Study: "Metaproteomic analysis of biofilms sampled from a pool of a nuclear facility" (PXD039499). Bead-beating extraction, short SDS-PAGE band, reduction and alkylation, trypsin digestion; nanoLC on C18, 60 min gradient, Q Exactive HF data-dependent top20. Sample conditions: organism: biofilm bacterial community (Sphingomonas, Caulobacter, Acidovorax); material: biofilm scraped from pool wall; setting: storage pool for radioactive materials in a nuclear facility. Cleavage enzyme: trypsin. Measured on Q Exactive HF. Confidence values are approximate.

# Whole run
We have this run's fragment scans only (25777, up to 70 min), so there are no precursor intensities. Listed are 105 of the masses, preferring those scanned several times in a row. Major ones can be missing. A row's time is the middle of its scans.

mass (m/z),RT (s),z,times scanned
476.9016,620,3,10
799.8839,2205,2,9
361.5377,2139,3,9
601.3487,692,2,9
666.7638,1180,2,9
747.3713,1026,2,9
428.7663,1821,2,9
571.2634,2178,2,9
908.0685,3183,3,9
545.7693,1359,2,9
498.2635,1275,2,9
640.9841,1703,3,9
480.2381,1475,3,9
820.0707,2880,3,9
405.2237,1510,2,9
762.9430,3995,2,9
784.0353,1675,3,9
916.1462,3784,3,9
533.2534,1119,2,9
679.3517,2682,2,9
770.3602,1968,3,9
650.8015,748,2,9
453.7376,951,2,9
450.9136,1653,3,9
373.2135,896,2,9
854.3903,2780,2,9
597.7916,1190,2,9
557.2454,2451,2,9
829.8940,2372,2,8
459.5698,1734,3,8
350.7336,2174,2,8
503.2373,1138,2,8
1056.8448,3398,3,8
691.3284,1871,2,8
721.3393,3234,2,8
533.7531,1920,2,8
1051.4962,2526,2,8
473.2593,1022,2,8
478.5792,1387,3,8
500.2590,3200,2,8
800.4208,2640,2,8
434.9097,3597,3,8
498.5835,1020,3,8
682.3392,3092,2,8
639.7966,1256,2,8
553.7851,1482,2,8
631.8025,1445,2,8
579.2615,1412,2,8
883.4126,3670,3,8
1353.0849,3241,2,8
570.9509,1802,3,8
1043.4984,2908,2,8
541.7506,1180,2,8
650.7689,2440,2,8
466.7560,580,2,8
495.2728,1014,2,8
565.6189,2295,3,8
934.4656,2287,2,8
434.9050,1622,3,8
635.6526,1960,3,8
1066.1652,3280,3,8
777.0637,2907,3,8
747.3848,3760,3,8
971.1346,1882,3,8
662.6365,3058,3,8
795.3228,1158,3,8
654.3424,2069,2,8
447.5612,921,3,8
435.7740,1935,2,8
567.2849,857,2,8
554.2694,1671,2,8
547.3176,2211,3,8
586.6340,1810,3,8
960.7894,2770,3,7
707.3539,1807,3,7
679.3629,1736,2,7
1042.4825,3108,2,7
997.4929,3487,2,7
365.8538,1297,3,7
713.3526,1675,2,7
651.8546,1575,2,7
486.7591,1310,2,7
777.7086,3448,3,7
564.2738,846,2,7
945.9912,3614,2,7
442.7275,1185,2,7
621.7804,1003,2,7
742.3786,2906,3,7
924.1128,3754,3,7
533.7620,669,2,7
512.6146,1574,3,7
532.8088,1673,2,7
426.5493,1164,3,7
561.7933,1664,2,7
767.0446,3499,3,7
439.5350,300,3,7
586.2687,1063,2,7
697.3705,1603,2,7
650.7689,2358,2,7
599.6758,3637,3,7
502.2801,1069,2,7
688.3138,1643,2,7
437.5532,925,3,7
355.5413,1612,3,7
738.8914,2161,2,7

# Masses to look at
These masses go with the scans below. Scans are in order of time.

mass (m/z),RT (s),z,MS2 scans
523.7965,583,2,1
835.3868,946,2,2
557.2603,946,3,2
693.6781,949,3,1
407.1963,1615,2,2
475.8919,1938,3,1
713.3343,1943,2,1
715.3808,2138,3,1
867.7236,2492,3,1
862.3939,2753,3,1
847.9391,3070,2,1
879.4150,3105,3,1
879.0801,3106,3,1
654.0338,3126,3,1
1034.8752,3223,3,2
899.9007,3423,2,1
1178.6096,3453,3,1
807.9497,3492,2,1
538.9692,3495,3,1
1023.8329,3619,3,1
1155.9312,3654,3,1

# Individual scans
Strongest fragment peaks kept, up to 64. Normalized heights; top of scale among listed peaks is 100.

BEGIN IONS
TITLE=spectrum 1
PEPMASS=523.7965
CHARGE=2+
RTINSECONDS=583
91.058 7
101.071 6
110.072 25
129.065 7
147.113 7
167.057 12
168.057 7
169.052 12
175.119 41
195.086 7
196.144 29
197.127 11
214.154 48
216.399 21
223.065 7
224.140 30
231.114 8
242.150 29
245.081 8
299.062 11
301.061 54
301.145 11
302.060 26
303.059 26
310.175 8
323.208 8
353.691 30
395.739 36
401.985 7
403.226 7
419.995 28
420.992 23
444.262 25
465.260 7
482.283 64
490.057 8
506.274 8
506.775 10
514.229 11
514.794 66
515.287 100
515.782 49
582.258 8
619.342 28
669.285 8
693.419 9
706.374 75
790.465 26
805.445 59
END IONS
Peak labels: 515.287 [precursor-17(2+)], 706.374 [y6], 514.794 [precursor-18(2+)], 482.283 [y4], 805.445 [y7], 214.154 [a2], 175.119 [y1], 224.140 [b2-18], 353.691 [y6(2+)], 242.150 [b2], 619.342 [y5], 110.072 [immonium H], 323.208 [b3-18], 310.175 [y5(2+)], 403.226 [y7(2+)], 465.260 [y4-17], 195.086 [int. HG], 101.071 [a1]
Best candidate: QLVSHGHIR, very high, 99%

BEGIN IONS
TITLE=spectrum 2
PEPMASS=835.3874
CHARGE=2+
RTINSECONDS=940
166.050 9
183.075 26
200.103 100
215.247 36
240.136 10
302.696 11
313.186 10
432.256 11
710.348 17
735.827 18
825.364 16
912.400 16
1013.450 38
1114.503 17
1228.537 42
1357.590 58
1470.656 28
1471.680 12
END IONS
Peak labels: 200.103 [b2], 1357.590 [y11], 1228.537 [y10], 1013.450 [y8], 1470.656 [y12], 183.075 [b2-17], 735.827 [y12(2+)], 1114.503 [y9], 710.348 [y5], 912.400 [y7], 825.364 [y6], 432.256 [y3], 313.186 [b3]
Best candidate: AQIENTTSDYDREK, very high, 99%

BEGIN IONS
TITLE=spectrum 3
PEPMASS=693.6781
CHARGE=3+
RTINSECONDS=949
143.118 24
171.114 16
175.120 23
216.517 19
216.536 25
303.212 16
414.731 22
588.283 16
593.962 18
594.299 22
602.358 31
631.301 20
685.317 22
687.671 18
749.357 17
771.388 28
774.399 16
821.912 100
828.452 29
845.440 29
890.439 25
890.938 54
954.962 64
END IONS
Peak labels: 821.912 [y16(2+)], 954.962 [y18(2+)], 602.358 [y6], 828.452 [y8], 771.388 [y15(2+)], 890.439 [y17(2+)], 143.118 [a2], 175.120 [y1], 414.731 [y8(2+)], 594.299 [y17(3+) isotope], 687.671 [precursor-18(3+)], 593.962 [y17(3+)], 171.114 [b2]
Best candidate: AVEHTAERGEGNPESVAVAR, high, 90%

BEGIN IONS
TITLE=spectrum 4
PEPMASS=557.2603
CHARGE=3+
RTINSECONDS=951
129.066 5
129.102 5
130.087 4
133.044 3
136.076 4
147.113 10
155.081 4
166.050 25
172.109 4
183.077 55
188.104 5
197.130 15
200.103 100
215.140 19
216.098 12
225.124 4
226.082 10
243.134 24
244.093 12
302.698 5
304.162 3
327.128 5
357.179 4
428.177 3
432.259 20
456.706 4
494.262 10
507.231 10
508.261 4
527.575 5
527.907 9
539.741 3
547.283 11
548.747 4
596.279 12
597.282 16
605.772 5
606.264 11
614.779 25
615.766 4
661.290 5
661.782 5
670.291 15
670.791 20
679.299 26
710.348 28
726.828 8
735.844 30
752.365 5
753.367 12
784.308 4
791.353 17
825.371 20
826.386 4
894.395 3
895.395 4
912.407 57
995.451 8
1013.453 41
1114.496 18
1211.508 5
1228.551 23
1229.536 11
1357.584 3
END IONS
The same neutral mass as scan 2, at another charge and at about the same time. Recurring here: scan 2's y5, y6, y7, y8, y9, y10, y11 and y12(2+).
Peak labels: 200.103 [b2], 912.407 [y7], 183.077 [b2-17], 1013.453 [y8], 735.844 [y12(2+)], 710.348 [y5], 679.299 [y11(2+)], 614.779 [y10(2+)], 243.134 [int. IE], 1228.551 [y10], 825.371 [y6], 670.791 [y11-17(2+)], 432.259 [y3], 215.140 [int. IE-28], 1114.496 [y9], 791.353 [y13-17(2+)], 670.291 [y11-18(2+)], 244.093 [int. EN], 216.098 [int. NT], 606.264 [y10-17(2+)], 547.283 [y4], 147.113 [y1], 226.082 [int. EN-18], 507.231 [y8(2+)], 995.451 [y8-18], 726.828 [y12-18(2+)], 188.104 [int. NT-28], 129.102 [y1-18], 1211.508 [y10-17], 605.772 [y10-18(2+)], 136.076 [immonium Y], 225.124 [int. IE-18], 895.395 [y7-17], 456.706 [y7(2+)], 172.109 [a2], 130.087 [y1-17], 357.179 [int. IEN], 548.747 [y9-18(2+)], 1357.584 [y11], 894.395 [y7-18]
Best candidate: AQIENTTSDYDREK, very high, 99%

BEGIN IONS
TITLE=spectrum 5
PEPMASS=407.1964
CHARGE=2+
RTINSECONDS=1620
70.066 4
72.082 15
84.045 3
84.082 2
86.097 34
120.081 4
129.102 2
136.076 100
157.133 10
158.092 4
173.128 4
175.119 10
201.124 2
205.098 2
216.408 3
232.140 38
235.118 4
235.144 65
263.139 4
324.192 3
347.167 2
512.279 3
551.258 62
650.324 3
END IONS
Peak labels: 136.076 [immonium Y], 235.144 [a2], 551.258 [y5], 232.140 [y2], 72.082 [immonium V], 175.119 [y1], 263.139 [b2], 158.092 [y1-17], 120.081 [immonium F], 650.324 [y6], 347.167 [y3], 205.098 [int. GF]
Best candidate: YVGFDGR, very high, 99%

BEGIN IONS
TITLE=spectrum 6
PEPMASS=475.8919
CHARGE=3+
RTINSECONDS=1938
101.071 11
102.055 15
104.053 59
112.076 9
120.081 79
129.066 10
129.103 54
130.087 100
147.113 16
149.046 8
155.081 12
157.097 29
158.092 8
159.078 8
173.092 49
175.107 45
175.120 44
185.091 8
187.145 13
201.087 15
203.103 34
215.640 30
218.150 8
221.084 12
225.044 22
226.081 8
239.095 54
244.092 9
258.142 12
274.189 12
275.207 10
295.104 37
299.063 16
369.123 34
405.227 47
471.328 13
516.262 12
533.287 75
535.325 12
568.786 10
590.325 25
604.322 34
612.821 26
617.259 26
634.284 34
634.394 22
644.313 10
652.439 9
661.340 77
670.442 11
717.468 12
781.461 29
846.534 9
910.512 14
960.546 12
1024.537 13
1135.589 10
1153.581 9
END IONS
Peak labels: 120.081 [immonium F], 661.340 [y6], 533.287 [y4], 104.053 [immonium M], 405.227 [y3], 175.120 [y1], 604.322 [y5], 634.284 [b5], 617.259 [b5-17], 102.055 [immonium E], 274.189 [y2], 516.262 [y4-17], 101.071 [immonium Q], 644.313 [y6-17], 158.092 [y1-17]
Best candidate: DKFENMGAQMVR, very high, 98%

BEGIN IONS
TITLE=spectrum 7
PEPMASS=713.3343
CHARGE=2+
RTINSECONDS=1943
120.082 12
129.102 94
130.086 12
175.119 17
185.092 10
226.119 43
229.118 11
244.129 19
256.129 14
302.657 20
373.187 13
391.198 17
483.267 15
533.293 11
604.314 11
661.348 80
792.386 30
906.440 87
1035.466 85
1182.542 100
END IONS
The same neutral mass as scan 6, at another charge and at about the same time. Recurring here: scan 6's y1, y4, y5 and y6.
Peak labels: 1182.542 [y10], 906.440 [y8], 1035.466 [y9], 661.348 [y6], 226.119 [b2-18], 792.386 [y7], 244.129 [b2], 175.119 [y1], 391.198 [b3], 373.187 [b3-18], 120.082 [immonium F], 533.293 [y4], 604.314 [y5]
Best candidate: DKFENMGAQMVR, very high, 99%

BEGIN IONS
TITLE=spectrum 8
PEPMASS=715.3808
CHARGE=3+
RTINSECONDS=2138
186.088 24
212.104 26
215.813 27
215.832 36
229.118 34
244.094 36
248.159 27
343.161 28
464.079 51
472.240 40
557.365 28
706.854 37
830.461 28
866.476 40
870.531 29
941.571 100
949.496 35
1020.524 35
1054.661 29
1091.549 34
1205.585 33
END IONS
Peak labels: 941.571 [y9], 1054.661 [y10], 870.531 [y8], 830.461 [y15(2+)], 343.161 [b3], 557.365 [y5], 248.159 [y2]
Best candidate: VDQAASEM[+15.9949]ELIAGQKPVITK, high, 90%

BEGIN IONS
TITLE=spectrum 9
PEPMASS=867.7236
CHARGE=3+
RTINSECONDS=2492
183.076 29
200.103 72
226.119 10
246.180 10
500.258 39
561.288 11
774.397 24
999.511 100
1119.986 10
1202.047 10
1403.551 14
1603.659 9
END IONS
Peak labels: 999.511 [y9], 200.103 [b2], 500.258 [y9(2+)], 183.076 [b2-17], 774.397 [y7], 561.288 [y5], 226.119 [int. PQ], 1119.986 [y19(2+)], 246.180 [y2]
Best candidate: AQYSM[+15.9949]QFSHYDEVPQNVADEVK, high, 90%

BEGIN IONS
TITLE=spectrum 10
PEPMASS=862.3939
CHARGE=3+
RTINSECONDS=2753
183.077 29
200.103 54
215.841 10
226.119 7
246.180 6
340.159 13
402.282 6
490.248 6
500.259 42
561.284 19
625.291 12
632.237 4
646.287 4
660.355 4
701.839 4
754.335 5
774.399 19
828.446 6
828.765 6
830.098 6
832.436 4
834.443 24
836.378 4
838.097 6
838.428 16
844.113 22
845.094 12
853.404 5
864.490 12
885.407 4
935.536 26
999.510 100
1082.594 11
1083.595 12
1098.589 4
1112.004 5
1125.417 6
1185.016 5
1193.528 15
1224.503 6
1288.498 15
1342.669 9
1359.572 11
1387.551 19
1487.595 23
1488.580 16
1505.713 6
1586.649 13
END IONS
Compared with scan 9, this peptide measures about 15.99 Da lighter. Shared peaks include that scan's b2, y2, y5, y7, y9 and y9(2+). Moved by the same mass, divided by the ion's charge: scan 9's y19(2+) to 1112.004.
Peak labels: 999.510 [y9], 200.103 [b2], 500.259 [y9(2+)], 183.077 [b2-17], 1487.595 [b12], 561.284 [y5], 774.399 [y7], 1193.528 [y20(2+)], 340.159 [int. PQN], 1586.649 [b13], 625.291 [int. PQNVAD], 1342.669 [y12], 226.119 [int. PQ], 1505.713 [y13], 246.180 [y2], 490.248 [y4], 1112.004 [y19(2+)], 1185.016 [y20-17(2+)], 660.355 [y6], 1098.589 [y10]
Best candidate: AQYSMQFSHYDEVPQNVADEVK, very high, 99%

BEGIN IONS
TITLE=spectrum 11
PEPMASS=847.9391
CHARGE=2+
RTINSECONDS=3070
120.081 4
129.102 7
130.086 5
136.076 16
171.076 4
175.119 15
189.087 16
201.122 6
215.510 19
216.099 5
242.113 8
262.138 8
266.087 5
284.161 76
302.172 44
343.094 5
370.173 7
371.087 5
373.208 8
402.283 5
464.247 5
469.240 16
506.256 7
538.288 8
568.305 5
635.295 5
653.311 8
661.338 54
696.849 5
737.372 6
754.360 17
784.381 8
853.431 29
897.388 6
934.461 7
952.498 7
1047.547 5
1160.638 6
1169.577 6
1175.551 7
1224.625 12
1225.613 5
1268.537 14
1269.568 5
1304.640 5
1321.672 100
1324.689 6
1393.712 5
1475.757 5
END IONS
Peak labels: 1321.672 [y12], 284.161 [b3-18], 661.338 [y12(2+)], 302.172 [b3], 853.431 [y7], 754.360 [y6], 189.087 [b2], 469.240 [int. PGSQV], 136.076 [immonium Y], 1224.625 [y11], 242.113 [int. PGS], 653.311 [y5], 262.138 [y2], 538.288 [y4], 373.208 [b4], 129.102 [y1-18], 952.498 [y8], 370.173 [int. PGSQ], 201.122 [int. SL], 1304.640 [y12-17], 696.849 [y13(2+)], 568.305 [int. PGSQVV], 635.295 [y5-18], 216.099 [int. SQ], 130.086 [y1-17], 171.076 [b2-18]
Best candidate: TSLAPGSQVVTDYLDK with an M+1 precursor, very high, 99%

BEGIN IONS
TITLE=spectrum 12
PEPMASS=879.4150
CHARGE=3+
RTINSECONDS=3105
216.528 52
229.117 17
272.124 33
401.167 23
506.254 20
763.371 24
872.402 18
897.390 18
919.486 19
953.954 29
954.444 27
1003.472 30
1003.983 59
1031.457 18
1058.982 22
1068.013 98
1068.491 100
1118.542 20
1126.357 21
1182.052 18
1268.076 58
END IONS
Peak labels: 1068.013 [y18(2+)], 1268.076 [y22(2+)], 272.124 [b3], 1003.472 [y17(2+)], 953.954 [y16(2+)], 763.371 [y7], 401.167 [b4], 1058.982 [y18-18(2+)], 872.402 [y15(2+)], 1182.052 [y20(2+)], 1031.457 [y9], 229.117 [int. EV]
Best candidate: VGDEVEVYVDRVENMHGEAMLSR with an M+2 precursor, high, 90%

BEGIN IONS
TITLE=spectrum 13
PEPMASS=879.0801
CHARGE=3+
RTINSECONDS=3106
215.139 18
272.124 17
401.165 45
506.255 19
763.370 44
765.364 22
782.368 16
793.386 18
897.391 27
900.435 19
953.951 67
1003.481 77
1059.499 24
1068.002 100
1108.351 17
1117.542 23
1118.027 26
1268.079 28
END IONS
Peak labels: 1068.002 [y18(2+)], 1003.481 [y17(2+)], 953.951 [y16(2+)], 401.165 [b4], 763.370 [y7], 1268.079 [y22(2+)], 1059.499 [y18-17(2+)], 1117.542 [y19(2+)], 765.364 [y13(2+)], 900.435 [y8], 793.386 [b14-18(2+)], 272.124 [b3]
Best candidate: VGDEVEVYVDRVENMHGEAMLSR with an M+1 precursor, high, 90%

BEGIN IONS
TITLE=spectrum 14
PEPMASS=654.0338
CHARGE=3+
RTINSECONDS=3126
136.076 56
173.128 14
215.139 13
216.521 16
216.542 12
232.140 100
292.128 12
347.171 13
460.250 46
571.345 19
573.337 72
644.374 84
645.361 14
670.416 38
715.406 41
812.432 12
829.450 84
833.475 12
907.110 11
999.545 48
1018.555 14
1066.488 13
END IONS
Peak labels: 232.140 [y2], 829.450 [y8], 644.374 [y6], 573.337 [y5], 136.076 [immonium Y], 999.545 [y10], 460.250 [y4], 715.406 [y7], 670.416 [b6], 571.345 [b5], 1018.555 [b9], 347.171 [y3], 292.128 [int. YQ], 833.475 [b7], 812.432 [y8-17]
Best candidate: TKELVVYQGLNAALLDGR, very high, 99%

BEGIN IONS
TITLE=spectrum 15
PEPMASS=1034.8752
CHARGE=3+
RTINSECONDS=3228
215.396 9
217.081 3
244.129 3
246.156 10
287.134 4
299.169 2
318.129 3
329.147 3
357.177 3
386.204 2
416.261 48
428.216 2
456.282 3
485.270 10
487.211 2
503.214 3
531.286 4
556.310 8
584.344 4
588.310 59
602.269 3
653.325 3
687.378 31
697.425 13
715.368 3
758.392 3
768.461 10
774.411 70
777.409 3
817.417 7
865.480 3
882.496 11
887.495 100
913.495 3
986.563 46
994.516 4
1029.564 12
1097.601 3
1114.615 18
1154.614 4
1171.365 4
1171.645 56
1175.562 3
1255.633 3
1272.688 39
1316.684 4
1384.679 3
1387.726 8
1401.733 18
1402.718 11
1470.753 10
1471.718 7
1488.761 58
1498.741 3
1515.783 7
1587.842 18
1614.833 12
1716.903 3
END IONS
Peak labels: 887.495 [y9], 774.411 [y8], 588.310 [y6], 1488.761 [y15], 1171.645 [y12], 416.261 [y4], 986.563 [y10], 1272.688 [y13], 687.378 [y7], 1401.733 [y14], 1114.615 [y11], 1587.842 [y16], 697.425 [b6], 1029.564 [b9], 1614.833 [b15], 882.496 [b8], 246.156 [y2], 485.270 [y10-17(2+)], 1470.753 [y15-18], 768.461 [b7], 1387.726 [b13], 1515.783 [b14], 531.286 [y5], 1316.684 [b12], 287.134 [int. TGQ], 584.344 [b5], 1154.614 [y12-17], 318.129 [int. SET], 758.392 [b14(2+)], 244.129 [int. KD], 217.081 [int. SE], 865.480 [b8-17], 357.177 [int. DQI], 1498.741 [b14-17], 456.282 [b4], 1097.601 [y11-17], 329.147 [int. EAQ], 386.204 [int. AQVS], 428.216 [int. DQIA], 299.169 [int. IAN]
Best candidate: VIKDQIANFGTEAQVSETGQVLSVGDGIAR, very high, 99%

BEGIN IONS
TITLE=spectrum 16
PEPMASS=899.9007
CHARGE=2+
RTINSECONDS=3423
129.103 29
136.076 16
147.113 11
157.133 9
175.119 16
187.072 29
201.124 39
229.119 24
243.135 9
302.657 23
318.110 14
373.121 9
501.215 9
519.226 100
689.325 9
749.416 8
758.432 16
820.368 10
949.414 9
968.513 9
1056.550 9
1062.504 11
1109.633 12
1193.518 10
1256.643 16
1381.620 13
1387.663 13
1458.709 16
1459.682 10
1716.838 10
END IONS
Peak labels: 519.226 [y4], 129.103 [y1-18], 187.072 [b2], 318.110 [b3], 1381.620 [y12], 1062.504 [y9], 147.113 [y1], 1193.518 [y10], 820.368 [y7], 243.135 [int. LE], 949.414 [y8], 689.325 [y6], 373.121 [int. PC[+57.0215]D], 501.215 [y4-18]
Best candidate: GEMVSTMLEMGLPC[+57.0215]DK with an M+1 precursor, very high, 99%

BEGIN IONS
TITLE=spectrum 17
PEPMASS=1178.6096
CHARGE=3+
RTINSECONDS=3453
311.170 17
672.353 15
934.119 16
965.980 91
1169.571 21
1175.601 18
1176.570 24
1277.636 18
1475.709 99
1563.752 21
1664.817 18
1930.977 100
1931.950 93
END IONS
Peak labels: 1930.977 [y19], 1475.709 [y14], 965.980 [y19(2+)], 1176.570 [y11], 1175.601 [b11], 1277.636 [y12], 672.353 [y6]
Best candidate: VVSNYIGNTQVNLTVPGLTSPTTSFNGVTQNGPR with an M+1 precursor, low, 60%

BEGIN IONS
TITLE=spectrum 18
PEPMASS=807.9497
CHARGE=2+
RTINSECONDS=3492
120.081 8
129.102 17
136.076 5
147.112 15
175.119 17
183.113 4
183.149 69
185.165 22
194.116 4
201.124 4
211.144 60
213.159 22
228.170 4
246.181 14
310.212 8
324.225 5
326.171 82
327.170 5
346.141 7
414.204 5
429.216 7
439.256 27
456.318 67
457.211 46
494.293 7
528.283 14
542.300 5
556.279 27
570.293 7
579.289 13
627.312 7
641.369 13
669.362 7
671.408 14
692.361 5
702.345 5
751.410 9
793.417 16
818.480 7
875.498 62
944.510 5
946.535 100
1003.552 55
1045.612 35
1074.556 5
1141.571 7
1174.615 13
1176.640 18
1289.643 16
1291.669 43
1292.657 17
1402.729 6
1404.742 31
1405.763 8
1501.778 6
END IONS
Peak labels: 946.535 [y9], 326.171 [int. PLD], 183.149 [a2], 456.318 [y4], 875.498 [y8], 211.144 [b2], 457.211 [int. PLDM], 1291.669 [y12], 1045.612 [y10], 1404.742 [y13], 439.256 [b4], 556.279 [int. PLDMV], 213.159 [int. LV], 185.165 [int. LV-28], 1176.640 [y11], 129.102 [y1-18], 147.112 [y1], 671.408 [y6], 246.181 [y2], 641.369 [a6], 751.410 [y14(2+)], 120.081 [immonium F], 310.212 [int. PLV], 669.362 [b6], 1141.571 [b11-18], 818.480 [y7], 570.293 [b5], 346.141 [int. DMV], 542.300 [a5], 324.225 [b3], 228.170 [y2-18]
Best candidate: IPLDMVAGFNTPLVK, very high, 99%

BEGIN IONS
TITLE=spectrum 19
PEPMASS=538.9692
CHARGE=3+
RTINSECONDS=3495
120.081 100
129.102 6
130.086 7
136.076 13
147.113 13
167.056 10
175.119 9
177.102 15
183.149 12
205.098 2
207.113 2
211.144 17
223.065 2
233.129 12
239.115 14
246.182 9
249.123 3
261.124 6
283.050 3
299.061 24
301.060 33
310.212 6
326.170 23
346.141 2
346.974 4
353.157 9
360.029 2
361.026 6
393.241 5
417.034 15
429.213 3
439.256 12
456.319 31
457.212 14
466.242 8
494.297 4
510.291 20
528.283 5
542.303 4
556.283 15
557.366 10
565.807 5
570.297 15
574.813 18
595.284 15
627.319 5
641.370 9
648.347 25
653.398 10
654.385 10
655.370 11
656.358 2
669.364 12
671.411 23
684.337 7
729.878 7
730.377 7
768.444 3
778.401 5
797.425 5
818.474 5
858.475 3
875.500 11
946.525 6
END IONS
The same neutral mass as scan 18, at another charge and at about the same time. Recurring here: scan 18's b5, b6, y1, y2, y4, y6, y7 and y8.
Peak labels: 120.081 [immonium F], 456.319 [y4], 326.170 [int. PLD], 671.411 [y6], 211.144 [b2], 570.297 [b5], 177.102 [int. GF-28], 556.283 [int. PLDMV], 457.212 [int. PLDM], 147.113 [y1], 439.256 [b4], 669.364 [b6], 183.149 [a2], 875.500 [y8], 654.385 [y6-17], 557.366 [y5], 653.398 [y6-18], 246.182 [y2], 641.370 [a6], 130.086 [y1-17], 310.212 [int. PLV], 129.102 [y1-18], 818.474 [y7], 797.425 [b8], 627.319 [int. PLDMVA], 542.303 [a5], 858.475 [y8-17], 205.098 [int. GF], 346.141 [int. DMV]
Best candidate: IPLDMVAGFNTPLVK, very high, 99%

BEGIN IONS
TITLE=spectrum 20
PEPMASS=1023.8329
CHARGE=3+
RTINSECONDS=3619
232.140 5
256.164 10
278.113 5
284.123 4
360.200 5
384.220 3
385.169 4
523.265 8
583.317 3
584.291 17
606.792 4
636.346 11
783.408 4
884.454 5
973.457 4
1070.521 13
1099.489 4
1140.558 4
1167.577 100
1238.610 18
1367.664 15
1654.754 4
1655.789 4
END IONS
Peak labels: 1167.577 [y10], 1238.610 [y11], 584.291 [y10(2+)], 1367.664 [y12], 1070.521 [y9], 636.346 [y5], 256.164 [b3], 523.265 [y4], 884.454 [y7], 360.200 [y3], 232.140 [y2], 783.408 [y6], 1654.754 [y15], 284.123 [int. PGE], 385.169 [int. PGET], 973.457 [b11], 1099.489 [b13-18], 384.220 [b5], 583.317 [b8]
Best candidate: ALAAGAGAC[+57.0215]MVGSLLAGTEEAPGETFLYQGR with an M+1 precursor, very high, 99%

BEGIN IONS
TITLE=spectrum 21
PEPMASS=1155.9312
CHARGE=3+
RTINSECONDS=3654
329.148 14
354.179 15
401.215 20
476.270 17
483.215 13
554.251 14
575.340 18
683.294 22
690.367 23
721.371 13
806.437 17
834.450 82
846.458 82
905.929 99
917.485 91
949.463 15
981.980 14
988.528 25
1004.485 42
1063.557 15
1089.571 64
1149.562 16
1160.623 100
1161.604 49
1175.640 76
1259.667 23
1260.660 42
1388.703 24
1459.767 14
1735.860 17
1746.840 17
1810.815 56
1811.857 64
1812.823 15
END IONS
Peak labels: 1160.623 [y12], 917.485 [y9], 846.458 [y8], 1175.640 [b10], 1089.571 [y11], 1260.660 [y13 isotope], 988.528 [y10], 1388.703 [y14], 1259.667 [y13], 690.367 [y6], 683.294 [int. PQQEAE], 575.340 [y5], 476.270 [y4], 1735.860 [y17], 1149.562 [precursor-17(3+)], 354.179 [int. PQQ], 554.251 [int. PQQEA], 1459.767 [y15], 721.371 [y15-18(2+)], 483.215 [int. PQQE]
Best candidate: LLDPPLHEFLPQQEAEFAEVATAAGVDVDTLK with an M+2 precursor, high, 90%

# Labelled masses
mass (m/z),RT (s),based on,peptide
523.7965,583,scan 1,QLVSHGHIR
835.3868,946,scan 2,AQIENTTSDYDREK
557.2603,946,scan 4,AQIENTTSDYDREK
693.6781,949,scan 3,AVEHTAERGEGNPESVAVAR
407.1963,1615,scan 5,YVGFDGR
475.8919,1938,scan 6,DKFENMGAQMVR
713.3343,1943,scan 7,DKFENMGAQMVR
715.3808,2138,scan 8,VDQAASEM[+15.9949]ELIAGQKPVITK
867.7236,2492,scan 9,AQYSM[+15.9949]QFSHYDEVPQNVADEVK
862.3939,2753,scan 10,AQYSMQFSHYDEVPQNVADEVK
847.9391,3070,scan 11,TSLAPGSQVVTDYLDK with an M+1 precursor
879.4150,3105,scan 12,VGDEVEVYVDRVENMHGEAMLSR with an M+2 precursor
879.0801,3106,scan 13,VGDEVEVYVDRVENMHGEAMLSR with an M+1 precursor
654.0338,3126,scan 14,TKELVVYQGLNAALLDGR
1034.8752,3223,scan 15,VIKDQIANFGTEAQVSETGQVLSVGDGIAR
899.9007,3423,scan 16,GEMVSTMLEMGLPC[+57.0215]DK with an M+1 precursor
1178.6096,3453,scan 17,VVSNYIGNTQVNLTVPGLTSPTTSFNGVTQNGPR with an M+1 precursor (uncertain)
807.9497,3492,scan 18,IPLDMVAGFNTPLVK
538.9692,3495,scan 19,IPLDMVAGFNTPLVK
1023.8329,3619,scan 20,ALAAGAGAC[+57.0215]MVGSLLAGTEEAPGETFLYQGR with an M+1 precursor
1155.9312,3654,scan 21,LLDPPLHEFLPQQEAEFAEVATAAGVDVDTLK with an M+2 precursor